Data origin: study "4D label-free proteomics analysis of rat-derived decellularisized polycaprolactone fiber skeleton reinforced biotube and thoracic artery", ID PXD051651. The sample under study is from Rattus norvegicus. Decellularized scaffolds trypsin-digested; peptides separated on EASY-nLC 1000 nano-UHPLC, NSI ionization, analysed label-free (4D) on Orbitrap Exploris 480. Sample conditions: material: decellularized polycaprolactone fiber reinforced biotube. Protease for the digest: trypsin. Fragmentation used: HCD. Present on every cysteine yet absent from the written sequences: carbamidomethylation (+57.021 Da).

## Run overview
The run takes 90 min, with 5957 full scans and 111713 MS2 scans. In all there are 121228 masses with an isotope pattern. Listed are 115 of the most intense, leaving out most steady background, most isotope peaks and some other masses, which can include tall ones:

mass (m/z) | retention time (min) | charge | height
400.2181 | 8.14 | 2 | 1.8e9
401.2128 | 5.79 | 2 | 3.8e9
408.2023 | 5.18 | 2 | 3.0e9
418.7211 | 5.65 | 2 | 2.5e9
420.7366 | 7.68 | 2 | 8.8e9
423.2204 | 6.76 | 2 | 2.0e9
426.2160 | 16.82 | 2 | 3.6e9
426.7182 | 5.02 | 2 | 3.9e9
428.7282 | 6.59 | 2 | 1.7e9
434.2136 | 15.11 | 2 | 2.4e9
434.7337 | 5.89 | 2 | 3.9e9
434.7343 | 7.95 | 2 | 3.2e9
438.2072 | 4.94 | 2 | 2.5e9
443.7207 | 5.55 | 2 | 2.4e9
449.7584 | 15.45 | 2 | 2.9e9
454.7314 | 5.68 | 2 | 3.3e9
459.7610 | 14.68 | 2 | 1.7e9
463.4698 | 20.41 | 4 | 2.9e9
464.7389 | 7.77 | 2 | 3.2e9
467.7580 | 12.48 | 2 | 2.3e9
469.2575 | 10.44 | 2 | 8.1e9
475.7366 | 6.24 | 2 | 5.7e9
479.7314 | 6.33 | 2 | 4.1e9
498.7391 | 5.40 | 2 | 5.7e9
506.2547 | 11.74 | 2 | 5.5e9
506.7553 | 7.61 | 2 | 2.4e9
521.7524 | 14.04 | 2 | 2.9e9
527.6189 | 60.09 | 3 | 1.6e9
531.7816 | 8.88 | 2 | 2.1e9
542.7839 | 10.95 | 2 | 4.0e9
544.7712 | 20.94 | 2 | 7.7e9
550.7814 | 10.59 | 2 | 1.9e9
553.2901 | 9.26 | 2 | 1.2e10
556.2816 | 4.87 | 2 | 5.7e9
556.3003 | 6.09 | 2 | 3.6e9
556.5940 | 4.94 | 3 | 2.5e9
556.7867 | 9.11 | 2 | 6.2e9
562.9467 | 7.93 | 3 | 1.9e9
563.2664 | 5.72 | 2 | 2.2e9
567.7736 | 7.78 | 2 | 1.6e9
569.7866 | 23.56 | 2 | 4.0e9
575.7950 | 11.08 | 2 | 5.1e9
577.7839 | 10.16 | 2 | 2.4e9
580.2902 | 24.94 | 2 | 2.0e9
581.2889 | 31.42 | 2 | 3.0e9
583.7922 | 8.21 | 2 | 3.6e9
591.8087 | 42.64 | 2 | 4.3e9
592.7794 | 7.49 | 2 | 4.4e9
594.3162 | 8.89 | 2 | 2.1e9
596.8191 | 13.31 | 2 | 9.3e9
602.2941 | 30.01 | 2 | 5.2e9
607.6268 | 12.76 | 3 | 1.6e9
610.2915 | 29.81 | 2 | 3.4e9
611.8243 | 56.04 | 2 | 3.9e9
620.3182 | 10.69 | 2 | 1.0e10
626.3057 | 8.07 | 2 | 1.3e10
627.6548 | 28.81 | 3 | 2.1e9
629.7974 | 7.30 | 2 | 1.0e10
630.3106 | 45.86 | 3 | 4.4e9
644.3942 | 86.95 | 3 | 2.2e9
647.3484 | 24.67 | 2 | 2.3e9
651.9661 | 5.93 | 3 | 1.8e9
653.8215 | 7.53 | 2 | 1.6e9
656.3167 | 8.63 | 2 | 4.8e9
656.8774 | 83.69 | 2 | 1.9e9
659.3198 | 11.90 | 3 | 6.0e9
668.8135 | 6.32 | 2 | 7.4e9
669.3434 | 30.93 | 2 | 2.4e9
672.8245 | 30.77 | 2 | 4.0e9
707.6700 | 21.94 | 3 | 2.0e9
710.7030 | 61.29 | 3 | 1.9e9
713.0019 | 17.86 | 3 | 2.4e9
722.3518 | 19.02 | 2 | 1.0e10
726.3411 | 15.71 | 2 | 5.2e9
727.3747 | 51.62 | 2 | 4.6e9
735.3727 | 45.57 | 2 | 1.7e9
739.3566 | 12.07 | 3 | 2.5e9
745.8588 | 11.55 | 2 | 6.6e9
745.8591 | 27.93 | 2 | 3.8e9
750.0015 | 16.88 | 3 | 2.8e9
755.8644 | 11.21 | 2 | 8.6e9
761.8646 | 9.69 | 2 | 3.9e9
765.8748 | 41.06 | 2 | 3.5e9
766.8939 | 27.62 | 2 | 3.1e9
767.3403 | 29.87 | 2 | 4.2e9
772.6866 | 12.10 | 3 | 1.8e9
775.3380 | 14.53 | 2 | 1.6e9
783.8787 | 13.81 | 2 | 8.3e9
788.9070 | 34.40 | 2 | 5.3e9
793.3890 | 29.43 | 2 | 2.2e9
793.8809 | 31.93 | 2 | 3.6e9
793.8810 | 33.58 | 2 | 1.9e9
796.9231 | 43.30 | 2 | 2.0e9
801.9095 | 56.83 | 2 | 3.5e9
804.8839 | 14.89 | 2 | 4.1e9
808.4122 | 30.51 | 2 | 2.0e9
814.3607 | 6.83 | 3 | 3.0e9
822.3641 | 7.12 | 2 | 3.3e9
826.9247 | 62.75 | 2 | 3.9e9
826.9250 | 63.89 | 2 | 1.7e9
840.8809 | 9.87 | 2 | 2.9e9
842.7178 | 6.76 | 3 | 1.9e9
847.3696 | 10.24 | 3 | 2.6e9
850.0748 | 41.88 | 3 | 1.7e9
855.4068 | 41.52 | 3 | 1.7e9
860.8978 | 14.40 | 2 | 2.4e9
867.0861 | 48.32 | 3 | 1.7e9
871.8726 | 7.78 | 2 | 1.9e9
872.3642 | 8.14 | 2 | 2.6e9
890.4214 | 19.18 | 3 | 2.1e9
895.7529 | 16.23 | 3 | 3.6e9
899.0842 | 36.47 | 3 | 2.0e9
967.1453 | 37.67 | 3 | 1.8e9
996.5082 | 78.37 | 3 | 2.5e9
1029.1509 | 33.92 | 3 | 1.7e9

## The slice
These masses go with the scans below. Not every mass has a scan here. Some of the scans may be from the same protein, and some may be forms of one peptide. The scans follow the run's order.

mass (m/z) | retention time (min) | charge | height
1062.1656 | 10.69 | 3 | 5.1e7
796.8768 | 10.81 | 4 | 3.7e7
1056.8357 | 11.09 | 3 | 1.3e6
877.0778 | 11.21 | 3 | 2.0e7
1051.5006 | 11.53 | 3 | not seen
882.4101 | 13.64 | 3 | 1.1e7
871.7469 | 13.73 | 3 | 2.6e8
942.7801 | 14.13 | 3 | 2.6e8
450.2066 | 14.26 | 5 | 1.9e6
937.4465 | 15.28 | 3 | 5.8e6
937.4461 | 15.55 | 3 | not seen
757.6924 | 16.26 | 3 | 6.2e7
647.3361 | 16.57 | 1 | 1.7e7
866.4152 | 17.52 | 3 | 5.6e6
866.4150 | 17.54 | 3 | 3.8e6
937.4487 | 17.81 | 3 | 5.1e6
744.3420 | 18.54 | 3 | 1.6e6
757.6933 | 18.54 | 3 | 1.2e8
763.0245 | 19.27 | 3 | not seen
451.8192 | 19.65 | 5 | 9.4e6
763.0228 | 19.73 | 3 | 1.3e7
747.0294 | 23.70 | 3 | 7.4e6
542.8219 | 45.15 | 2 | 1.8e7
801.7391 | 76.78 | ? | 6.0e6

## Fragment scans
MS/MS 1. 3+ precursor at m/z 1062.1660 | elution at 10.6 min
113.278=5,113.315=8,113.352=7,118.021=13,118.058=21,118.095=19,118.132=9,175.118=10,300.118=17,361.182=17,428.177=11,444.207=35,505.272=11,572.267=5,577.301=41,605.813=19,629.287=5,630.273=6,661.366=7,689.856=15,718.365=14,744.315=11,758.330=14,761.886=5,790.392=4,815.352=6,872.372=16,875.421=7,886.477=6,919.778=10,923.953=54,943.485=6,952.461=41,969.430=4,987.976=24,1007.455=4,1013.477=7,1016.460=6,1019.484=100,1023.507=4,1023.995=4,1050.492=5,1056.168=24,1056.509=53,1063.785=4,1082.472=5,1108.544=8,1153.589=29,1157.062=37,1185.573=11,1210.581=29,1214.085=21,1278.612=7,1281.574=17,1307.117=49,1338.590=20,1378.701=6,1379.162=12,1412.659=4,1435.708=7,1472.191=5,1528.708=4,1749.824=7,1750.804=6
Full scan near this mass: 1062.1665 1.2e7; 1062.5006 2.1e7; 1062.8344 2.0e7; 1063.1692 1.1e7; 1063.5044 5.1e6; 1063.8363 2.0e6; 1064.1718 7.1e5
Candidate: not identified

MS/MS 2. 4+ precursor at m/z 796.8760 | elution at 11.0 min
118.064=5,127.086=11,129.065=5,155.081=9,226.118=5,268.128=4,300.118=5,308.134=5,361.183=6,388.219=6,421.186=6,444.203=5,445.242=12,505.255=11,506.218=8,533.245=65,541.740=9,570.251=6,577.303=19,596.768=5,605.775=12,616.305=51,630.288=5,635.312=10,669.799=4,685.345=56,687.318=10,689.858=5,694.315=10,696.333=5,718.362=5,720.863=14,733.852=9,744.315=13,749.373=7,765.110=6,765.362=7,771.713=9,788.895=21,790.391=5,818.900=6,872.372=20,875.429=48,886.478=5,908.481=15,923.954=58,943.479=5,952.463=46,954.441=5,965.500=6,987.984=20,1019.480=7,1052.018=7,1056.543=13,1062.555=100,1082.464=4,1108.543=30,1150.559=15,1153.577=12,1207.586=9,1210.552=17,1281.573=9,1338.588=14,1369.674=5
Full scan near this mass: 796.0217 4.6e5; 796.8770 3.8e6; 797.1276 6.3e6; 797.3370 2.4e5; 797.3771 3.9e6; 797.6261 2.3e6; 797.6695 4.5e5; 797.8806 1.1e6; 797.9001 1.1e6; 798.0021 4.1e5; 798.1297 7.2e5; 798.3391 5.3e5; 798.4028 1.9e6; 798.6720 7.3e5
Candidate: GAP[+15.9949]GEKGEGGP[+15.9949]P[+15.9949]GAAGPP[+15.9949]GGSGPAGPP[+15.9949]GP[+15.9949]QGVKGER (0.30)
From: Collagen alpha-1(III) chain (Col3a1, P13941), if the peptide is right
Ions assigned:
923.954: y(20)++
616.305: y(20)+++
875.429: y(19)++
952.463: y(21)++
1108.543: y(25)++
987.984: y(22)++
577.303: y(11)++
1338.588: b(16)
1056.543: y(10)
1153.577: y(11)
605.775: b(14)++
127.086: GP-CO internal
635.312: y(21)+++
541.740: b(12)++
155.081: GP internal
1281.573: b(15)
1052.018: y(24)++
1019.480: y(34)+++
818.900: y(18)++
361.183: y(3)
570.251: b(13)++
129.065: b(2)
300.118: P[+15.9949]GE internal
718.362: y(15)++
596.768: b(14)-H2O++
226.118: AGP internal
790.391: y(17)++
689.858: y(14)++
886.478: y(8)
268.128: GPP[+15.9949] internal
1082.464: b(12)
669.799: b(16)++

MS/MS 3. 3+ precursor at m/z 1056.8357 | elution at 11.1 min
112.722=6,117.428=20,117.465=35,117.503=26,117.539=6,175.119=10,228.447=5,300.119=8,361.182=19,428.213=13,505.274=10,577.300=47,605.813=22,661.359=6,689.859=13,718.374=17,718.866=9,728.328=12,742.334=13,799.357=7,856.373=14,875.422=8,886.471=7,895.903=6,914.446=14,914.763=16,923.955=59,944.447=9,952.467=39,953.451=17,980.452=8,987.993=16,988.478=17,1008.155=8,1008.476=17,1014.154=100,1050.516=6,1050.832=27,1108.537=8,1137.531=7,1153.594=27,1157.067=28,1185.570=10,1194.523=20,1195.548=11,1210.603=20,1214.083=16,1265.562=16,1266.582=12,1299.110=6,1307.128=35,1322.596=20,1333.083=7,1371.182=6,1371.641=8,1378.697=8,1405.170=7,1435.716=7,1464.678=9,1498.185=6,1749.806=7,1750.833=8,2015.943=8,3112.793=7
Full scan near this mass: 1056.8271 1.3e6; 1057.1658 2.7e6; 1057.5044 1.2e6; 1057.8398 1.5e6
Candidate: none found

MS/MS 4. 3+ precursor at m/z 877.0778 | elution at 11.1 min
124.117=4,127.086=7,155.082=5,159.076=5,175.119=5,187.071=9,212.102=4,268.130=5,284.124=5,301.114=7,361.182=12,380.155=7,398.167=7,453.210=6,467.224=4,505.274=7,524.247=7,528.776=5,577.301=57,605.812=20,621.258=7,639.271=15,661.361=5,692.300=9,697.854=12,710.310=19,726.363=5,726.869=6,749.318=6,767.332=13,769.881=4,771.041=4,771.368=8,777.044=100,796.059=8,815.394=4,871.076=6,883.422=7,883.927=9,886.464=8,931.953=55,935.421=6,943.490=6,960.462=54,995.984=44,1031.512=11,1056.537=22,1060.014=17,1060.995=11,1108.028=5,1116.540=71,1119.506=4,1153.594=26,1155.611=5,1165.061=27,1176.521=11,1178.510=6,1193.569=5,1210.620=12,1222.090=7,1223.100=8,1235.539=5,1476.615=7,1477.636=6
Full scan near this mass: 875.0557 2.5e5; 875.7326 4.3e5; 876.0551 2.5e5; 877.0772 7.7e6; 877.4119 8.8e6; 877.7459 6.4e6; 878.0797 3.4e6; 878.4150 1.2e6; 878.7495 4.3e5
Candidate: none found

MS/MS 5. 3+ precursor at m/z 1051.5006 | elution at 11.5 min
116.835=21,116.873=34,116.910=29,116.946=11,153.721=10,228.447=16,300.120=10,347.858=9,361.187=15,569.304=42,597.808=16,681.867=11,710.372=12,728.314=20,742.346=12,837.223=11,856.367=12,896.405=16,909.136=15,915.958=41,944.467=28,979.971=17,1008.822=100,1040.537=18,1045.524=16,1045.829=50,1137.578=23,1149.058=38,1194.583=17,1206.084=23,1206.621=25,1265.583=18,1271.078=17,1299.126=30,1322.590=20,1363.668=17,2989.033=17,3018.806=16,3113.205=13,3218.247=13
Candidate: GAP[+15.9949]GEKGEGGPP[+15.9949]GAAGPP[+15.9949]GGSGPAGPP[+15.9949]GPQGVKGER (0.30)
From: Collagen alpha-1(III) chain (Col3a1, P13941), if the peptide is right
Ions assigned:
1008.822: y(34)+++
1045.829: precursor-NH3+++
569.304: y(11)++
915.958: y(20)++
1149.058: y(26)++
1299.126: y(30)++
944.467: y(21)++
1206.084: y(28)++
1137.578: y(11)
1322.590: b(16)
1265.583: b(15)
1040.537: y(10)
979.971: y(22)++
597.808: y(12)++
361.187: y(3)
856.367: b(10)
710.372: y(15)++
742.346: b(8)
681.867: y(14)++
300.120: P[+15.9949]GE internal

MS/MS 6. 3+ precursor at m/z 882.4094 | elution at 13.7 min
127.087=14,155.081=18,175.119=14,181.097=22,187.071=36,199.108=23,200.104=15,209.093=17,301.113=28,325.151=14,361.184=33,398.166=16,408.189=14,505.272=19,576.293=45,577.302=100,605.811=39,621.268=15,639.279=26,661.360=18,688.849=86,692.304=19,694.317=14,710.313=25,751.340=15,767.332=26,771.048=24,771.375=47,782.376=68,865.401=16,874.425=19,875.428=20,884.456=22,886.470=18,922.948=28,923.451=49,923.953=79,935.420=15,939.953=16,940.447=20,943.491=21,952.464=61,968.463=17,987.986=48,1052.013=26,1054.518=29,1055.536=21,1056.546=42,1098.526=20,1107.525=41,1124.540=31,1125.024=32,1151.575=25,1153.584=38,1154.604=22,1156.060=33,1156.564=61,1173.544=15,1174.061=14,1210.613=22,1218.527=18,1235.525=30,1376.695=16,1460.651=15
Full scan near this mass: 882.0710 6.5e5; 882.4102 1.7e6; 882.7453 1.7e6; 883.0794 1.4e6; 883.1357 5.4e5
Candidate: unknown

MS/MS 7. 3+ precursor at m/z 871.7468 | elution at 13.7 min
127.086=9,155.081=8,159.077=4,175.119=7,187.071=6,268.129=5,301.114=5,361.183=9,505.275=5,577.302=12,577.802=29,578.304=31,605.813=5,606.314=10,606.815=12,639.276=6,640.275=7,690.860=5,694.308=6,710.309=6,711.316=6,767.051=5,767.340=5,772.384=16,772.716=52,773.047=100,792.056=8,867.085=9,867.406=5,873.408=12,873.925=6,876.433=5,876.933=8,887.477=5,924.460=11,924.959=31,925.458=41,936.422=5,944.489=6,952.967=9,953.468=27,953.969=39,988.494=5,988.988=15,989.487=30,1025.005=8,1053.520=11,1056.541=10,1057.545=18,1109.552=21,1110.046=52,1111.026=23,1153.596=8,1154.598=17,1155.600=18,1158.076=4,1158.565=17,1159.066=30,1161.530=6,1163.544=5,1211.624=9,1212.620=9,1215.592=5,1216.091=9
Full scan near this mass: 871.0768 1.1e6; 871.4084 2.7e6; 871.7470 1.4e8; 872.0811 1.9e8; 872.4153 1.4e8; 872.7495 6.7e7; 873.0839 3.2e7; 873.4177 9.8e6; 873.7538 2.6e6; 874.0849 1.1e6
Candidate: GEGGPP[+15.9949]GAAGPP[+15.9949]GGSGPAGPP[+15.9949]GP[+15.9949]QGVKGER (0.30)
From: Collagen alpha-1(III) chain (Col3a1, P13941), if the peptide is right
Ions assigned:
577.302: y(11)++
1056.541: y(10)
361.183: y(3)
1153.596: y(11)
175.119: y(1)
639.276: b(8)
187.071: b(2)
710.309: b(9)
301.114: b(4)
767.340: b(10)
605.813: y(12)++
159.077: a(2)

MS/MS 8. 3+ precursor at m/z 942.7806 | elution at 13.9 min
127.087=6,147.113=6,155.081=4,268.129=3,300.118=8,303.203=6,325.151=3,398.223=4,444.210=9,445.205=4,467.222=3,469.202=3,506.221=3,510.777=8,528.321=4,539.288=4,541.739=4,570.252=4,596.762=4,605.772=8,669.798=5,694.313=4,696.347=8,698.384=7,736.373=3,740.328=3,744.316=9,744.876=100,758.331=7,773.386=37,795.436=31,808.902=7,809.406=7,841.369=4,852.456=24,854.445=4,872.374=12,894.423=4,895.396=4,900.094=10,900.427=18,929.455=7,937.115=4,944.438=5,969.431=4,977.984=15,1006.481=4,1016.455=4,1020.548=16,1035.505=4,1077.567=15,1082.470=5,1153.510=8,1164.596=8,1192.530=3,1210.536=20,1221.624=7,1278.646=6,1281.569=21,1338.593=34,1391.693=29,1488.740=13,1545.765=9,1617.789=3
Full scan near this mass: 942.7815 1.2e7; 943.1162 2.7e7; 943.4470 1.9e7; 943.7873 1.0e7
Candidate: GAP[+15.9949]GEKGEGGP[+15.9949]P[+15.9949]GAAGPP[+15.9949]GGSGPAGPP[+15.9949]GPQGVK (0.65)
From: Collagen alpha-1(III) chain (Col3a1, P13941), if the peptide is right
Ions assigned:
744.876: y(17)++
773.386: y(18)++
1338.593: b(16)
795.436: y(8)
1391.693: y(16)
852.456: y(9)
1281.569: b(15)
1210.536: b(14)
900.427: y(31)+++ 13C
1020.548: y(11)
1077.567: y(12)
1488.740: y(17)
900.094: y(31)+++
444.210: EKGE internal
1545.765: y(18)
1164.596: y(13)
300.118: P[+15.9949]GE internal
510.777: y(11)++
605.772: b(14)++
696.347: y(16)++
809.406: y(19)++ 13C
929.455: y(22)++
698.384: y(7)
808.902: y(19)++
1221.624: y(14)
1278.646: y(15)
147.113: y(1)
303.203: y(3)
127.087: GP-CO internal
669.798: b(16)++
1082.470: b(12)
539.288: y(12)++
969.431: b(11)
570.252: b(13)++
1016.455: b(25)++
541.739: b(12)++
398.223: y(8)++
937.115: precursor-NH3+++
155.081: GP internal
596.762: b(14)-H2O++
268.129: GPP[+15.9949] internal
467.222: P[+15.9949]GAAGP internal
469.202: PP[+15.9949]GGSG internal
325.151: GPP[+15.9949]G internal
1192.530: b(14)-H2O

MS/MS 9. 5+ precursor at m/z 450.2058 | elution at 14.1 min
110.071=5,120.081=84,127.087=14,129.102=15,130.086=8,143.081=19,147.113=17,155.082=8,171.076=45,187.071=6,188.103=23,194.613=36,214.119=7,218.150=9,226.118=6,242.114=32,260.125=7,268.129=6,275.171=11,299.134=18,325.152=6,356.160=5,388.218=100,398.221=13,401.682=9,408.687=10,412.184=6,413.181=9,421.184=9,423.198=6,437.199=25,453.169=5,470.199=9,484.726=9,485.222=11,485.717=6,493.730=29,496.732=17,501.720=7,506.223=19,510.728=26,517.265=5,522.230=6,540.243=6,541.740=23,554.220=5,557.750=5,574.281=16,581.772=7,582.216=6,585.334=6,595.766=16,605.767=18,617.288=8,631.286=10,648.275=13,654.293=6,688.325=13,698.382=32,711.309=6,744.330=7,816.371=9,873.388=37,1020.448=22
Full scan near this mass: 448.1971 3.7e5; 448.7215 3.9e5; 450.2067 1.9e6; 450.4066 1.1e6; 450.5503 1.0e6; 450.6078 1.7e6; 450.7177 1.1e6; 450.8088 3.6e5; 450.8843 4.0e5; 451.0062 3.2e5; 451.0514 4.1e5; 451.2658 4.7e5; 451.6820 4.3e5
Candidate: GEHGPP[+15.9949]GPAGFP[+15.9949]GAP[+15.9949]GQNGEP[+15.9949]GAK (0.70)
From: Collagen alpha-1(III) chain (Col3a1, P13941), if the peptide is right
Ions assigned:
388.218: y(4)
120.081: Imm-F
171.076: P[+15.9949]G internal
873.388: b(10)
194.613: y(4)++
242.114: P[+15.9949]GA internal
493.730: y(10)++
510.728: b(11)++
437.199: b(10)++
1020.448: b(11)
143.081: P[+15.9949]G-CO internal
299.134: P[+15.9949]GQ internal
605.767: y(13)-NH3++
147.113: y(1)
574.281: y(6)
595.766: b(13)++
129.102: y(1)-H2O
127.087: GP-CO internal
648.275: b(7)
688.325: y(7)
485.222: y(10)-NH3++
275.171: y(3)
408.687: b(9)++
631.286: b(14)++
470.199: P[+15.9949]GQNG internal
484.726: y(10)-H2O++
816.371: b(9)
218.150: y(2)
421.184: EHGP internal
130.086: y(1)-NH3
155.082: GP internal
501.720: b(11)-H2O++
540.243: P[+15.9949]GAP[+15.9949]GQ internal
226.118: GPA internal
187.071: b(2)
412.184: P[+15.9949]GAP[+15.9949]G internal
268.129: GPP[+15.9949] internal
325.152: GPP[+15.9949]G internal
517.265: y(5)
557.750: y(12)++
110.071: Imm-H

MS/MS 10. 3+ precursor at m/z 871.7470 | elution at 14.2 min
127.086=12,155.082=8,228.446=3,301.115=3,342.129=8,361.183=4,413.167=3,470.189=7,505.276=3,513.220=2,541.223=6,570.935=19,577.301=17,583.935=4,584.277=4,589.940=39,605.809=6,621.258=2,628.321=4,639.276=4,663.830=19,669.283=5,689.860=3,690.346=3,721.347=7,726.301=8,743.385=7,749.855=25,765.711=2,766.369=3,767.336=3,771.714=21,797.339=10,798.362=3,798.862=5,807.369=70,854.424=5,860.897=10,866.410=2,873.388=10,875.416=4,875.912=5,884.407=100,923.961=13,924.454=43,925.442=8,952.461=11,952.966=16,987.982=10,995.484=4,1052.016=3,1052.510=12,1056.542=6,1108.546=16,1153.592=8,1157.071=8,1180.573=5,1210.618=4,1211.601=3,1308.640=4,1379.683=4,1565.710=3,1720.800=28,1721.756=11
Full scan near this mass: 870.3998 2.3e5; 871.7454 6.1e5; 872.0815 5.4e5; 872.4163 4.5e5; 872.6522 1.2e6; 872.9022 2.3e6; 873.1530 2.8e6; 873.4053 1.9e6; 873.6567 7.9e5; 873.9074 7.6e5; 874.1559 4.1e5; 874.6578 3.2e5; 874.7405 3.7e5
Candidate: GEGGPP[+15.9949]GAAGPP[+15.9949]GGSGPAGPP[+15.9949]GP[+15.9949]QGVKGER (0.35)
From: Collagen alpha-1(III) chain (Col3a1, P13941), if the peptide is right
Ions assigned:
577.301: y(11)++
952.966: y(21)++ 13C
1108.546: y(25)++
923.961: y(20)++
952.461: y(21)++
987.982: y(22)++
1153.592: y(11)
1157.071: y(26)++
1056.542: y(10)
605.809: y(12)++
875.912: y(19)++ 13C
639.276: b(8)
361.183: y(3)
875.416: y(19)++
1210.618: y(12)
689.860: y(14)++
767.336: b(10)
1052.016: y(24)++
301.115: b(4)
621.258: b(8)-H2O
866.410: y(19)-H2O++

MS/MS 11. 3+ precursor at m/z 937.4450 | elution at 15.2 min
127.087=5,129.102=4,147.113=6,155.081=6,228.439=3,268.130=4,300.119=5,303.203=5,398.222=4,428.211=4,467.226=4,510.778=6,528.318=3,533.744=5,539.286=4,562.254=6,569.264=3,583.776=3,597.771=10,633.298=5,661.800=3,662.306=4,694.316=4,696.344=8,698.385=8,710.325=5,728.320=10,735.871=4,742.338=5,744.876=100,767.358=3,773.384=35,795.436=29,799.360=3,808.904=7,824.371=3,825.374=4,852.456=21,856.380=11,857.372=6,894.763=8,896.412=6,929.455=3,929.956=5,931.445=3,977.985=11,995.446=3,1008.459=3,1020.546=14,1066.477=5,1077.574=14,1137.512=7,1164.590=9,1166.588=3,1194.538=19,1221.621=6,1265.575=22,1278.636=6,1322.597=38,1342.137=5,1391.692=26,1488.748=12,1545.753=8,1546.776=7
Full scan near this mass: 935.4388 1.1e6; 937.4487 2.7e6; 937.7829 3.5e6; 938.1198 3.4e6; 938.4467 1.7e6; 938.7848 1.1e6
Candidate: GAP[+15.9949]GEKGEGGPP[+15.9949]GAAGPP[+15.9949]GGSGPAGPP[+15.9949]GPQGVK (0.65)
From: Collagen alpha-1(III) chain (Col3a1, P13941), if the peptide is right
Ions assigned:
744.876: y(17)++
1322.597: b(16)
773.384: y(18)++
795.436: y(8)
1391.692: y(16)
1265.575: b(15)
852.456: y(9)
1194.538: b(14)
1077.574: y(12)
1020.546: y(11)
1488.748: y(17)
856.380: b(10)
977.985: y(23)++
597.771: b(14)++
1164.590: y(13)
894.763: y(31)+++
696.344: y(16)++
698.385: y(7)
1545.753: y(18)
808.904: y(19)++
1221.621: y(14)
155.081: GP internal
1278.636: y(15)
510.778: y(11)++
147.113: y(1)
562.254: b(13)++
303.203: y(3)
1066.477: b(12)
929.956: y(22)++ 13C
742.338: b(8)
300.119: P[+15.9949]GE internal
710.325: b(17)++
633.298: b(15)++
533.744: b(12)++
127.087: GP-CO internal
268.130: GPP[+15.9949] internal
539.286: y(12)++
398.222: y(8)++
467.226: PP[+15.9949]GAAG internal
428.211: P[+15.9949]GEK internal
662.306: b(16)++ 13C
735.871: y(17)-H2O++
129.102: y(1)-H2O
661.800: b(16)++
1008.459: b(25)++
799.360: b(9)
931.445: precursor-H2O+++
528.318: y(5)
929.455: y(22)++

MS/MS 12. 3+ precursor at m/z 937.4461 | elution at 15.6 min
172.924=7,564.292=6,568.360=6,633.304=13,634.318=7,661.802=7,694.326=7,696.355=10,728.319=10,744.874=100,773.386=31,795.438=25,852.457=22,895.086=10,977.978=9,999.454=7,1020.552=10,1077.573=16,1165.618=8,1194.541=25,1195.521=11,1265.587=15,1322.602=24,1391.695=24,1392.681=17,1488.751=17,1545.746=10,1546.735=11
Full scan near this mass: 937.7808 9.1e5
Candidate: GAP[+15.9949]GEKGEGGPP[+15.9949]GAAGPP[+15.9949]GGSGPAGPP[+15.9949]GPQGVK (0.30)
From: Collagen alpha-1(III) chain (Col3a1, P13941), if the peptide is right
Ions assigned:
744.874: y(17)++
773.386: y(18)++
795.438: y(8)
1194.541: b(14)
1322.602: b(16)
1391.695: y(16)
852.457: y(9)
1488.751: y(17)
1077.573: y(12)
1265.587: b(15)
633.304: b(15)++
696.355: y(16)++
1545.746: y(18)
1020.552: y(11)
977.978: y(23)++
999.454: b(25)-H2O++
661.802: b(16)++

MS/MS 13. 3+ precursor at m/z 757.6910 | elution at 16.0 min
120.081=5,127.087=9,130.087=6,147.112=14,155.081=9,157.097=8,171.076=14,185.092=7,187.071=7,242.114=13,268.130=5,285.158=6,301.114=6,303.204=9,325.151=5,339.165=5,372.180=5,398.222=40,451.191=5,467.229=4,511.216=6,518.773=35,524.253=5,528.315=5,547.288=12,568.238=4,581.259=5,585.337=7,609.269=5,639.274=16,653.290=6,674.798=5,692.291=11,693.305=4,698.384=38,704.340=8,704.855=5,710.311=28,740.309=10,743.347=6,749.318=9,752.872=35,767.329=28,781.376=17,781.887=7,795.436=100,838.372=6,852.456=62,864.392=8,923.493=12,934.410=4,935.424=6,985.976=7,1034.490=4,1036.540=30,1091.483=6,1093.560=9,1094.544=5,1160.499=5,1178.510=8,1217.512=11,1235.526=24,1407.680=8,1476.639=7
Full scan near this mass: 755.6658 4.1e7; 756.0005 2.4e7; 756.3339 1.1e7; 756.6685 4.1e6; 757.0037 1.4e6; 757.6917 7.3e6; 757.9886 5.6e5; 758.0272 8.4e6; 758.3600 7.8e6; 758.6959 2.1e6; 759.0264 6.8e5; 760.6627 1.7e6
Candidate: GEGGPP[+15.9949]GAAGPP[+15.9949]GGSGP[+15.9949]AGPP[+15.9949]GPQGVK (0.70)
From: Collagen alpha-1(III) chain (Col3a1, P13941), if the peptide is right
Ions assigned:
795.436: y(8)
852.456: y(9)
398.222: y(8)++
698.384: y(7)
752.872: y(17)++
518.773: y(11)++
1036.540: y(11)
710.311: b(9)
767.329: b(10)
1235.526: b(16)
781.376: y(18)++
639.274: b(8)
147.112: y(1)
171.076: P[+15.9949]G internal
242.114: P[+15.9949]GA internal
923.493: y(10)
547.288: y(12)++
692.291: b(9)-H2O
1217.512: b(16)-H2O
127.087: GP-CO internal
749.318: b(10)-H2O
303.204: y(3)
155.081: GP internal
1093.560: y(12)
704.340: y(16)++
1407.680: y(16)
1178.510: b(15)
157.097: GV internal
864.392: b(11)
185.092: P[+15.9949]A internal
187.071: b(2)
585.337: y(6)
985.976: y(23)++
1476.639: b(19)
1091.483: b(14)
130.087: y(1)-NH3
301.114: b(4)
285.158: QGV internal
511.216: b(6)
268.130: GPP[+15.9949] internal
528.315: y(5)
339.165: PP[+15.9949]GA internal
1160.499: b(15)-H2O
325.151: GGPP[+15.9949] internal
568.238: b(7)
1034.490: y(25)-NH3++

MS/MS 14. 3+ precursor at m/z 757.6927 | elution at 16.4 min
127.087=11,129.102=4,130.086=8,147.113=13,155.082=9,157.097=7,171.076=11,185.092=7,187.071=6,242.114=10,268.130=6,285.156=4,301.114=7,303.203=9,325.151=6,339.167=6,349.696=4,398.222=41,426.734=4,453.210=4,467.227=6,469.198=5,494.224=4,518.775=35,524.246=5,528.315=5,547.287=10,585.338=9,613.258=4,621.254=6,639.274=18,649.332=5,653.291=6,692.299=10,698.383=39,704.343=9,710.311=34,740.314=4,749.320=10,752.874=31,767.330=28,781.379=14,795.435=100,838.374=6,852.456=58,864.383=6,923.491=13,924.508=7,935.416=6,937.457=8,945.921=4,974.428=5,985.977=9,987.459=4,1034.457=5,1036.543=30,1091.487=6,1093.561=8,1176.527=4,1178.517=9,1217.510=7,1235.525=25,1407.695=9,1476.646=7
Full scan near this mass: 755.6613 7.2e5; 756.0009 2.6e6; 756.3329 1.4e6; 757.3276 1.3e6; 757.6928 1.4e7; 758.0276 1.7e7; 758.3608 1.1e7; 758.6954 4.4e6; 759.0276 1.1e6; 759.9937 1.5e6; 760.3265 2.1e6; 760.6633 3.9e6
Candidate: GEGGPP[+15.9949]GAAGPP[+15.9949]GGSGP[+15.9949]AGPP[+15.9949]GPQGVK (0.70)
From: Collagen alpha-1(III) chain (Col3a1, P13941), if the peptide is right
Ions assigned:
795.435: y(8)
852.456: y(9)
398.222: y(8)++
698.383: y(7)
518.775: y(11)++
710.311: b(9)
752.874: y(17)++
1036.543: y(11)
767.330: b(10)
1235.525: b(16)
639.274: b(8)
781.379: y(18)++
147.113: y(1)
923.491: y(10)
127.087: GP-CO internal
171.076: P[+15.9949]G internal
242.114: P[+15.9949]GA internal
692.299: b(9)-H2O
547.287: y(12)++
749.320: b(10)-H2O
155.082: GP internal
1178.517: b(15)
585.338: y(6)
303.203: y(3)
1407.695: y(16)
704.343: y(16)++
985.977: y(23)++
1093.561: y(12)
937.457: y(22)++
130.086: y(1)-NH3
301.114: b(4)
157.097: GV internal
1217.510: b(16)-H2O
185.092: P[+15.9949]A internal
1476.646: b(19)
467.227: PP[+15.9949]GAAG internal
187.071: b(2)
1091.487: b(14)
621.254: b(8)-H2O
339.167: PP[+15.9949]GA internal
268.130: GPP[+15.9949] internal
325.151: GGPP[+15.9949] internal
864.383: b(11)
528.315: y(5)
1034.457: b(13)
349.696: y(7)++
426.734: y(9)++
285.156: QGV internal
453.210: P[+15.9949]GPQG internal
129.102: y(1)-H2O

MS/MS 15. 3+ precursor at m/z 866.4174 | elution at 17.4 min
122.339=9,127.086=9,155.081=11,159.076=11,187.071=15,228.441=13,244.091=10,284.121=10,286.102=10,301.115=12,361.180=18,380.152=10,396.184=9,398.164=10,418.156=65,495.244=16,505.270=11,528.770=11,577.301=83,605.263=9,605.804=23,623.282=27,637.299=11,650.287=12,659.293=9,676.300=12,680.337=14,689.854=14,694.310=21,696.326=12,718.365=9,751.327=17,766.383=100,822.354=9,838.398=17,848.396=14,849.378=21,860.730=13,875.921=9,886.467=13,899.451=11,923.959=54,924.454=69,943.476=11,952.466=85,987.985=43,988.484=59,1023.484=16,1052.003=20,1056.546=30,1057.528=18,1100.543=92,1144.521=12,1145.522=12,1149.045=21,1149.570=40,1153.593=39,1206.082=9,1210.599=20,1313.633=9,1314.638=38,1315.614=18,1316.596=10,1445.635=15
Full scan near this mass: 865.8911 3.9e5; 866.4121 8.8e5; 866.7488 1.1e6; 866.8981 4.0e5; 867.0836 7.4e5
Candidate: GEGGPPGAAGPP[+15.9949]GGSGPAGPP[+15.9949]GP[+15.9949]QGVKGER (0.65)
From: Collagen alpha-1(III) chain (Col3a1, P13941), if the peptide is right
Ions assigned:
1100.543: y(25)++
952.466: y(21)++
577.301: y(11)++
924.454: y(20)++ 13C
988.484: y(22)++ 13C
923.959: y(20)++
987.985: y(22)++
1153.593: y(11)
1056.546: y(10)
623.282: b(8)
605.804: y(12)++
694.310: b(9)
1149.045: y(26)++
1210.599: y(12)
1052.003: y(24)++
361.180: y(3)
751.327: b(10)
1023.484: y(23)++
187.071: b(2)
689.854: y(14)++
848.396: b(11)
886.467: y(8)
860.730: precursor-NH3+++
676.300: b(9)-H2O
301.115: b(4)
1145.522: b(15)-H2O 13C
1144.521: b(15)-H2O
155.081: GP internal
943.476: y(21)-H2O++
159.076: a(2)
528.770: y(10)++
284.121: P[+15.9949]GP[+15.9949] internal
244.091: b(3)
1316.596: b(17)
398.164: b(5)
380.152: b(5)-H2O
718.365: y(15)++
1206.082: y(28)++
127.086: GP-CO internal
605.263: b(8)-H2O

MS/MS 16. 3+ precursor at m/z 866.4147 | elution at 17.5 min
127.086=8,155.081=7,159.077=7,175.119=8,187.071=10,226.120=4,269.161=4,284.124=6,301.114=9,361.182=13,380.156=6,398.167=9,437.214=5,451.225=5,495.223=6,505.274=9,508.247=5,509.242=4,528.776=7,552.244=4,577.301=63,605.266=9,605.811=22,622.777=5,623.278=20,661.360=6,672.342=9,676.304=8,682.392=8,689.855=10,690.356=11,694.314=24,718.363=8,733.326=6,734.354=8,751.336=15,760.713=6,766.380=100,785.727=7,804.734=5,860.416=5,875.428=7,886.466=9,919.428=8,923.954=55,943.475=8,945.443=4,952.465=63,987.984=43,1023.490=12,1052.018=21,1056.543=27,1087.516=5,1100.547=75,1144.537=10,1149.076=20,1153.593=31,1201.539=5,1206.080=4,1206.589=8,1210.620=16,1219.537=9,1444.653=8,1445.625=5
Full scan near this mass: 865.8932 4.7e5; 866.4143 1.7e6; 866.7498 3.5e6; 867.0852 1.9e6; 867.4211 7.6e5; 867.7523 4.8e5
Candidate: unidentified

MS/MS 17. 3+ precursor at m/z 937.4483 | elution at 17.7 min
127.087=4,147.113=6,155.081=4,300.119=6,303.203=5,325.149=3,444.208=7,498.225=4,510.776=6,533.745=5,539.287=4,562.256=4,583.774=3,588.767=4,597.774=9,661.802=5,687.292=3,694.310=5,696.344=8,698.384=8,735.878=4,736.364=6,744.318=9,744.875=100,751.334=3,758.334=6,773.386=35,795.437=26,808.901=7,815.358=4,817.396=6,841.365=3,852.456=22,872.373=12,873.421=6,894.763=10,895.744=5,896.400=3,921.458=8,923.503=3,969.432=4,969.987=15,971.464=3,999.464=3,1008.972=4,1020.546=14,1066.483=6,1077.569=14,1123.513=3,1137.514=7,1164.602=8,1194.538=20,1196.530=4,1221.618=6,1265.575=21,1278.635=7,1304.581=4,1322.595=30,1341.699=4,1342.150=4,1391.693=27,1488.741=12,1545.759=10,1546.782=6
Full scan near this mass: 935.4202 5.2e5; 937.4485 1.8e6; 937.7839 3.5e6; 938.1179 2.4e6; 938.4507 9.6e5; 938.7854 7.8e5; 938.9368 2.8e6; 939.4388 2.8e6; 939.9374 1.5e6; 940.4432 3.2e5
Candidate: GAP[+15.9949]GEKGEGGP[+15.9949]PGAAGPP[+15.9949]GGSGPAGPP[+15.9949]GPQGVK (0.50); GAP[+15.9949]GEKGEGGPP[+15.9949]GAAGPP[+15.9949]GGSGPAGPP[+15.9949]GPQGVK (0.10)
Same sequence; the site is what is uncertain.
From: Collagen alpha-1(III) chain (Col3a1, P13941), if the peptide is right
Ions assigned under the best match:
744.875: y(17)++
773.386: y(18)++
1322.595: b(16)
1391.693: y(16)
795.437: y(8)
852.456: y(9)
1265.575: b(15)
1194.538: b(14)
1077.569: y(12)
1020.546: y(11)
1488.741: y(17)
894.763: y(31)+++
1545.759: y(18)
597.774: b(14)++
696.344: y(16)++
698.384: y(7)
1164.602: y(13)
921.458: y(22)++
444.208: EKGE internal
1278.635: y(15)
808.901: y(19)++
736.364: y(17)-NH3++
758.334: b(18)-NH3++
510.776: y(11)++
1221.618: y(14)
1066.483: b(12)
147.113: y(1)
300.119: P[+15.9949]GE internal
661.802: b(16)++
303.203: y(3)
533.745: b(12)++
127.087: PG-CO internal
539.287: y(12)++
588.767: b(14)-H2O++
155.081: PG internal
1304.581: b(16)-H2O
735.878: y(17)-H2O++
562.256: b(13)++
969.432: b(11)
815.358: b(20)-NH3++
325.149: GGP[+15.9949]P internal
923.503: y(10)
1123.513: b(13)

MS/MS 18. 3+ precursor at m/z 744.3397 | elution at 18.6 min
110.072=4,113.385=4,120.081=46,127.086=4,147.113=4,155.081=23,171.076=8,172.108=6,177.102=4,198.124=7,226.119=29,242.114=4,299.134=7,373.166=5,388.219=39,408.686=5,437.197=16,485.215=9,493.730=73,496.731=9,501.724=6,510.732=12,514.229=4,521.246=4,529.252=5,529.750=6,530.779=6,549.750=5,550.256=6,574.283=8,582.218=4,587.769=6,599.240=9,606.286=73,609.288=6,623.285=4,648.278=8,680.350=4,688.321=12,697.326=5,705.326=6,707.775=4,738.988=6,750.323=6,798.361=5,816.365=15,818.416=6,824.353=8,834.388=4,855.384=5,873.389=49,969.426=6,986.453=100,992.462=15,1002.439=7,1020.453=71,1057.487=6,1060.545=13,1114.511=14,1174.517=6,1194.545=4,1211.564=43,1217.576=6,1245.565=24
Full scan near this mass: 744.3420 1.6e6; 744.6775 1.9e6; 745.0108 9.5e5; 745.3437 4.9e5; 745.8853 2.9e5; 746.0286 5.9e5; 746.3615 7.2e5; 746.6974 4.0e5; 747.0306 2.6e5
Candidate: GEHGPP[+15.9949]GPAGFPGAP[+15.9949]GQNGEP[+15.9949]GAK (0.70)
From: Collagen alpha-1(III) chain (Col3a1, P13941), if the peptide is right
Ions assigned:
986.453: y(10)
606.286: y(13)++
493.730: y(10)++
1020.453: b(11)
873.389: b(10)
120.081: Imm-F
1211.564: y(13)
388.219: y(4)
226.119: GPA internal
1245.565: b(14)
155.081: GP internal
437.197: b(10)++
816.365: b(9)
992.462: a(11)
1114.511: y(12)
510.732: b(11)++
688.321: y(7)
599.240: P[+15.9949]GQNGE internal
485.215: y(10)-NH3++
574.283: y(6)
648.278: b(7)
171.076: P[+15.9949]G internal
1002.439: b(11)-H2O
299.134: P[+15.9949]GQ internal
1057.487: y(11)
501.724: b(11)-H2O++
1217.576: a(14)
529.750: y(11)++ 13C
1174.517: b(13)
587.769: b(13)++
969.426: y(10)-NH3
550.256: b(12)-H2O++
408.686: b(9)++
529.252: y(11)++
373.166: b(8)++
798.361: b(9)-H2O
855.384: b(10)-H2O
127.086: GP-CO internal
147.113: y(1)
1194.545: y(13)-NH3
110.072: Imm-H
242.114: GAP[+15.9949] internal
623.285: b(14)++

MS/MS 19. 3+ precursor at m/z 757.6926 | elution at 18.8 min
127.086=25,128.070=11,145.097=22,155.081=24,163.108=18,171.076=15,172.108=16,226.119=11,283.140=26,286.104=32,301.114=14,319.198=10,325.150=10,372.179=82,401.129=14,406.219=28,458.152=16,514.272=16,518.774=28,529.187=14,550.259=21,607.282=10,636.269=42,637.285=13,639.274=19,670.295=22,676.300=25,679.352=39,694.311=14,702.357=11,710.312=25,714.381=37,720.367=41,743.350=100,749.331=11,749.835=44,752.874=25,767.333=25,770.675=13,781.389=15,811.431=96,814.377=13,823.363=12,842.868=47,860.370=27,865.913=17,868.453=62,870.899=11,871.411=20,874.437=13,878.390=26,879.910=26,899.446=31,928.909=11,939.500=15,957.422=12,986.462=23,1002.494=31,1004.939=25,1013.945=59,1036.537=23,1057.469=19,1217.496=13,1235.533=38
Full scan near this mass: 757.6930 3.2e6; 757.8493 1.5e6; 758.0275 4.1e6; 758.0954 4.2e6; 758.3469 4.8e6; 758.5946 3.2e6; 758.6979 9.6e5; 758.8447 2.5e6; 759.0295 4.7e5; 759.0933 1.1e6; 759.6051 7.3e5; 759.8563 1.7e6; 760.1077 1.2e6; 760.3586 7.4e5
Candidate: unidentified

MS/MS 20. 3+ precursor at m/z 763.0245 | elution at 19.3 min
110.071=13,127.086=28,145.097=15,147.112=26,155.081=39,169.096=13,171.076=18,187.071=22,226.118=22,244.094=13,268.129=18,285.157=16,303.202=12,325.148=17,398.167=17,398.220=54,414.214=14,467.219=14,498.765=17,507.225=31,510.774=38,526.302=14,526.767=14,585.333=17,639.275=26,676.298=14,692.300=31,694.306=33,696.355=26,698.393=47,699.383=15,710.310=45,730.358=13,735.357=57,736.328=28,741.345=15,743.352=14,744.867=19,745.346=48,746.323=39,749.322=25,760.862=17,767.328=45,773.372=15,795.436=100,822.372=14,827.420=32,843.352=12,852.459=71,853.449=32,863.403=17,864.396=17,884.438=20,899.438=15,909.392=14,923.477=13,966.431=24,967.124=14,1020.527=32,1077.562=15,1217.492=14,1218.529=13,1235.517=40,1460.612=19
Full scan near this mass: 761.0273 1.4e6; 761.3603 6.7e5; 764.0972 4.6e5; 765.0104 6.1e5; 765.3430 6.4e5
Candidate: GEGGPP[+15.9949]GAAGP[+15.9949]P[+15.9949]GGSGP[+15.9949]AGPP[+15.9949]GPQGVK (0.40)
From: Collagen alpha-1(III) chain (Col3a1, P13941), if the peptide is right
Ions assigned:
795.436: y(8)
852.459: y(9)
398.220: y(8)++
698.393: y(7)
710.310: b(9)
767.328: b(10)
692.300: b(9)-H2O
147.112: y(1)
639.275: b(8)
749.322: b(10)-H2O
187.071: b(2)
226.118: AGP internal
268.129: GPP[+15.9949] internal
325.148: GGPP[+15.9949] internal
398.167: b(5)
760.862: y(17)++
585.333: y(6)
285.157: QGV internal
244.094: b(3)
303.202: y(3)

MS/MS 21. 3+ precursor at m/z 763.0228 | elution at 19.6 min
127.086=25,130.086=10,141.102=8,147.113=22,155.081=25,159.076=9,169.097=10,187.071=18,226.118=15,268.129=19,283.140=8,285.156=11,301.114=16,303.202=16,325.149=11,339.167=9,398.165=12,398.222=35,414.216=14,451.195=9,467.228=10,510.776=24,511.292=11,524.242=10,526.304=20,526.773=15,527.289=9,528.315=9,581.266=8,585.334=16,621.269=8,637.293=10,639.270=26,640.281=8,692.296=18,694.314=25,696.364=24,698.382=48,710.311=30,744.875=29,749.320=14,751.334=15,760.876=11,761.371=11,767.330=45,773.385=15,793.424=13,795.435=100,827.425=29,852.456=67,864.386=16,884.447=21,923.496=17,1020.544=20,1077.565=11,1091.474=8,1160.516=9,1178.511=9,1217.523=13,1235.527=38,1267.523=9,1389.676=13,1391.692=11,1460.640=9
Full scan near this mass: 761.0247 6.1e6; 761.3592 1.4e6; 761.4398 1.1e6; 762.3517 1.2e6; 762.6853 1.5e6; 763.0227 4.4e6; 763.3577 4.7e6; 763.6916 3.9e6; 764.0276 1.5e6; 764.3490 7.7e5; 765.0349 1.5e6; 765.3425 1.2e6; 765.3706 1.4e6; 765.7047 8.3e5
Candidate: GEGGPP[+15.9949]GAAGP[+15.9949]P[+15.9949]GGSGP[+15.9949]AGPP[+15.9949]GPQGVK (0.75)
From: Collagen alpha-1(III) chain (Col3a1, P13941), if the peptide is right
Ions assigned:
795.435: y(8)
852.456: y(9)
698.382: y(7)
767.330: b(10)
398.222: y(8)++
710.311: b(9)
639.270: b(8)
155.081: GP internal
127.086: GP-CO internal
147.113: y(1)
268.129: GPP[+15.9949] internal
692.296: b(9)-H2O
187.071: b(2)
923.496: y(10)
303.202: y(3)
301.114: b(4)
585.334: y(6)
226.118: PQ internal
749.320: b(10)-H2O
1389.676: y(16)-H2O
398.165: b(5)
511.292: y(5)-NH3
761.371: y(17)++ 13C
285.156: QGV internal
325.149: GGPP[+15.9949] internal
760.876: y(17)++
130.086: y(1)-NH3
339.167: PP[+15.9949]GA internal
159.076: a(2)
528.315: y(5)
283.140: GPQ internal

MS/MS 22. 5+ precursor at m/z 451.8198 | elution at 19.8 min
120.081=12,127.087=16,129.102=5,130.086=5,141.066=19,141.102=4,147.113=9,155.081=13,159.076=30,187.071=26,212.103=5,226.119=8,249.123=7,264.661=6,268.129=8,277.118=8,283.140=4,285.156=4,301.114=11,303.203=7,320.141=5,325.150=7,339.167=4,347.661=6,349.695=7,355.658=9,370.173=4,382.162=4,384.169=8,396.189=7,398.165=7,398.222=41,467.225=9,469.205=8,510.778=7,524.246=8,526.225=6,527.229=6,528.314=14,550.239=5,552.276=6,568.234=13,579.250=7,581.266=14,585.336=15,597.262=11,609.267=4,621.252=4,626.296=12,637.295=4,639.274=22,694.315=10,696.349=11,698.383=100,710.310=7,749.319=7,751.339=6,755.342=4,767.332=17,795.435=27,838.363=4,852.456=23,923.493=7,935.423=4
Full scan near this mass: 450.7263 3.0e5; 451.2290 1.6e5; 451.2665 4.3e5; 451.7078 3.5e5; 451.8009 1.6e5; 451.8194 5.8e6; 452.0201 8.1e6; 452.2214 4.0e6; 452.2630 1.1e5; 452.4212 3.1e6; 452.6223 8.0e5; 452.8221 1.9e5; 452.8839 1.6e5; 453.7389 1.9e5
Candidate: GEGGPP[+15.9949]GAAGPP[+15.9949]GGSGPAGPP[+15.9949]GPQGVK (0.70)
From: Collagen alpha-1(III) chain (Col3a1, P13941), if the peptide is right
Ions assigned:
698.383: y(7)
398.222: y(8)++
159.076: a(2)
795.435: y(8)
187.071: b(2)
852.456: y(9)
639.274: b(8)
767.332: b(10)
127.087: GP-CO internal
585.336: y(6)
528.314: y(5)
568.234: b(7)
155.081: GP internal
696.349: y(16)++
301.114: b(4)
147.113: y(1)
467.225: PP[+15.9949]GAAG internal
469.205: PP[+15.9949]GGSG internal
226.119: PQ internal
268.129: GPP[+15.9949] internal
923.493: y(10)
325.150: GGPP[+15.9949] internal
510.778: y(11)++
749.319: b(10)-H2O
396.189: P[+15.9949]GPQ internal
303.203: y(3)
398.165: b(5)
710.310: b(9)
349.695: y(7)++
264.661: y(5)++
552.276: P[+15.9949]GPQGV internal
129.102: y(1)-H2O
130.086: y(1)-NH3
212.103: GGP internal
283.140: GPQ internal
339.167: PP[+15.9949]GA internal
370.173: a(5)
285.156: QGV internal

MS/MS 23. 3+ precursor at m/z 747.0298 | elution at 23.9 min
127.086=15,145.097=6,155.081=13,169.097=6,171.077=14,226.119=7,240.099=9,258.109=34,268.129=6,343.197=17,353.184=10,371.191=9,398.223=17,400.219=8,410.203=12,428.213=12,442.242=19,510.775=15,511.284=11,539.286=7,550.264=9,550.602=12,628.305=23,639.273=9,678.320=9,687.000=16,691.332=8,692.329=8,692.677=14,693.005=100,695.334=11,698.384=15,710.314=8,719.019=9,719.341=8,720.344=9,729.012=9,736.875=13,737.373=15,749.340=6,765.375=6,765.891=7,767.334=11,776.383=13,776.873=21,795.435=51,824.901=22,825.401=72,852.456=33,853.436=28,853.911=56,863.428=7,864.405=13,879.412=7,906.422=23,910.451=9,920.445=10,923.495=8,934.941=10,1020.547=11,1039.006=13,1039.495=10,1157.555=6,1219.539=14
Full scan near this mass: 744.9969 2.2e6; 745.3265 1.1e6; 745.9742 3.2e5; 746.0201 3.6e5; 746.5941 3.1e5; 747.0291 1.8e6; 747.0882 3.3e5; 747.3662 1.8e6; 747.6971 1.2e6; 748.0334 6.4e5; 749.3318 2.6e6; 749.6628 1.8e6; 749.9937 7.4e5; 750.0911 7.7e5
Candidate: GEGGPP[+15.9949]GAAGPPGGSGPAGPP[+15.9949]GPQGVK (0.35)
From: Collagen alpha-1(III) chain (Col3a1, P13941), if the peptide is right
Ions assigned:
795.435: y(8)
852.456: y(9)
398.223: y(8)++
698.384: y(7)
510.775: y(11)++
737.373: y(17)++ 13C
1219.539: b(16)
736.875: y(17)++
410.203: PP[+15.9949]GAA internal
1020.547: y(11)
767.334: b(10)
511.284: y(5)-NH3
550.264: PP[+15.9949]GPQG internal
639.273: b(8)
710.314: b(9)
923.495: y(10)
226.119: AGP internal
539.286: y(12)++
268.129: GPP[+15.9949] internal

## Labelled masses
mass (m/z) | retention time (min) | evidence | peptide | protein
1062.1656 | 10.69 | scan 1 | unassigned | -
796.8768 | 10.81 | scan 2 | GAP[+15.9949]GEKGEGGP[+15.9949]P[+15.9949]GAAGPP[+15.9949]GGSGPAGPP[+15.9949]GP[+15.9949]QGVKGER (only a guess) | Col3a1, if the peptide is right
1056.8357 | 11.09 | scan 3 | unassigned | -
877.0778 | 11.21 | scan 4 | unassigned | -
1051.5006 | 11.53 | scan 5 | GAP[+15.9949]GEKGEGGPP[+15.9949]GAAGPP[+15.9949]GGSGPAGPP[+15.9949]GPQGVKGER (only a guess) | Col3a1, if the peptide is right
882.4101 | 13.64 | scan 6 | unassigned | -
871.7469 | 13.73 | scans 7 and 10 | GEGGPP[+15.9949]GAAGPP[+15.9949]GGSGPAGPP[+15.9949]GP[+15.9949]QGVKGER (only a guess) | Col3a1, if the peptide is right
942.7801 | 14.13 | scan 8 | GAP[+15.9949]GEKGEGGP[+15.9949]P[+15.9949]GAAGPP[+15.9949]GGSGPAGPP[+15.9949]GPQGVK (uncertain) | Col3a1, if the peptide is right
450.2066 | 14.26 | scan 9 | GEHGPP[+15.9949]GPAGFP[+15.9949]GAP[+15.9949]GQNGEP[+15.9949]GAK (uncertain) | Col3a1, if the peptide is right
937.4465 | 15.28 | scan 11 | GAP[+15.9949]GEKGEGGPP[+15.9949]GAAGPP[+15.9949]GGSGPAGPP[+15.9949]GPQGVK (uncertain) | Col3a1, if the peptide is right
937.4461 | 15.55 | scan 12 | GAP[+15.9949]GEKGEGGPP[+15.9949]GAAGPP[+15.9949]GGSGPAGPP[+15.9949]GPQGVK (only a guess) | Col3a1, if the peptide is right
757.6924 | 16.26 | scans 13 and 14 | GEGGPP[+15.9949]GAAGPP[+15.9949]GGSGP[+15.9949]AGPP[+15.9949]GPQGVK (uncertain) | Col3a1, if the peptide is right
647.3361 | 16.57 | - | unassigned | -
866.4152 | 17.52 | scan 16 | unassigned | -
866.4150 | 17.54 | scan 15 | GEGGPPGAAGPP[+15.9949]GGSGPAGPP[+15.9949]GP[+15.9949]QGVKGER (uncertain) | Col3a1, if the peptide is right
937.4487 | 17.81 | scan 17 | GAP[+15.9949]GEKGEGGP[+15.9949]PGAAGPP[+15.9949]GGSGPAGPP[+15.9949]GPQGVK (only a guess) | Col3a1, if the peptide is right
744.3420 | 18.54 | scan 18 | GEHGPP[+15.9949]GPAGFPGAP[+15.9949]GQNGEP[+15.9949]GAK (uncertain) | Col3a1, if the peptide is right
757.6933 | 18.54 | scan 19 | unassigned | -
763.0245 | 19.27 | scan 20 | GEGGPP[+15.9949]GAAGP[+15.9949]P[+15.9949]GGSGP[+15.9949]AGPP[+15.9949]GPQGVK (only a guess) | Col3a1, if the peptide is right
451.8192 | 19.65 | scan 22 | GEGGPP[+15.9949]GAAGPP[+15.9949]GGSGPAGPP[+15.9949]GPQGVK (uncertain) | Col3a1, if the peptide is right
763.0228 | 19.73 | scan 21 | GEGGPP[+15.9949]GAAGP[+15.9949]P[+15.9949]GGSGP[+15.9949]AGPP[+15.9949]GPQGVK (uncertain) | Col3a1, if the peptide is right
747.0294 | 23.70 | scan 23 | GEGGPP[+15.9949]GAAGPPGGSGPAGPP[+15.9949]GPQGVK (only a guess) | Col3a1, if the peptide is right
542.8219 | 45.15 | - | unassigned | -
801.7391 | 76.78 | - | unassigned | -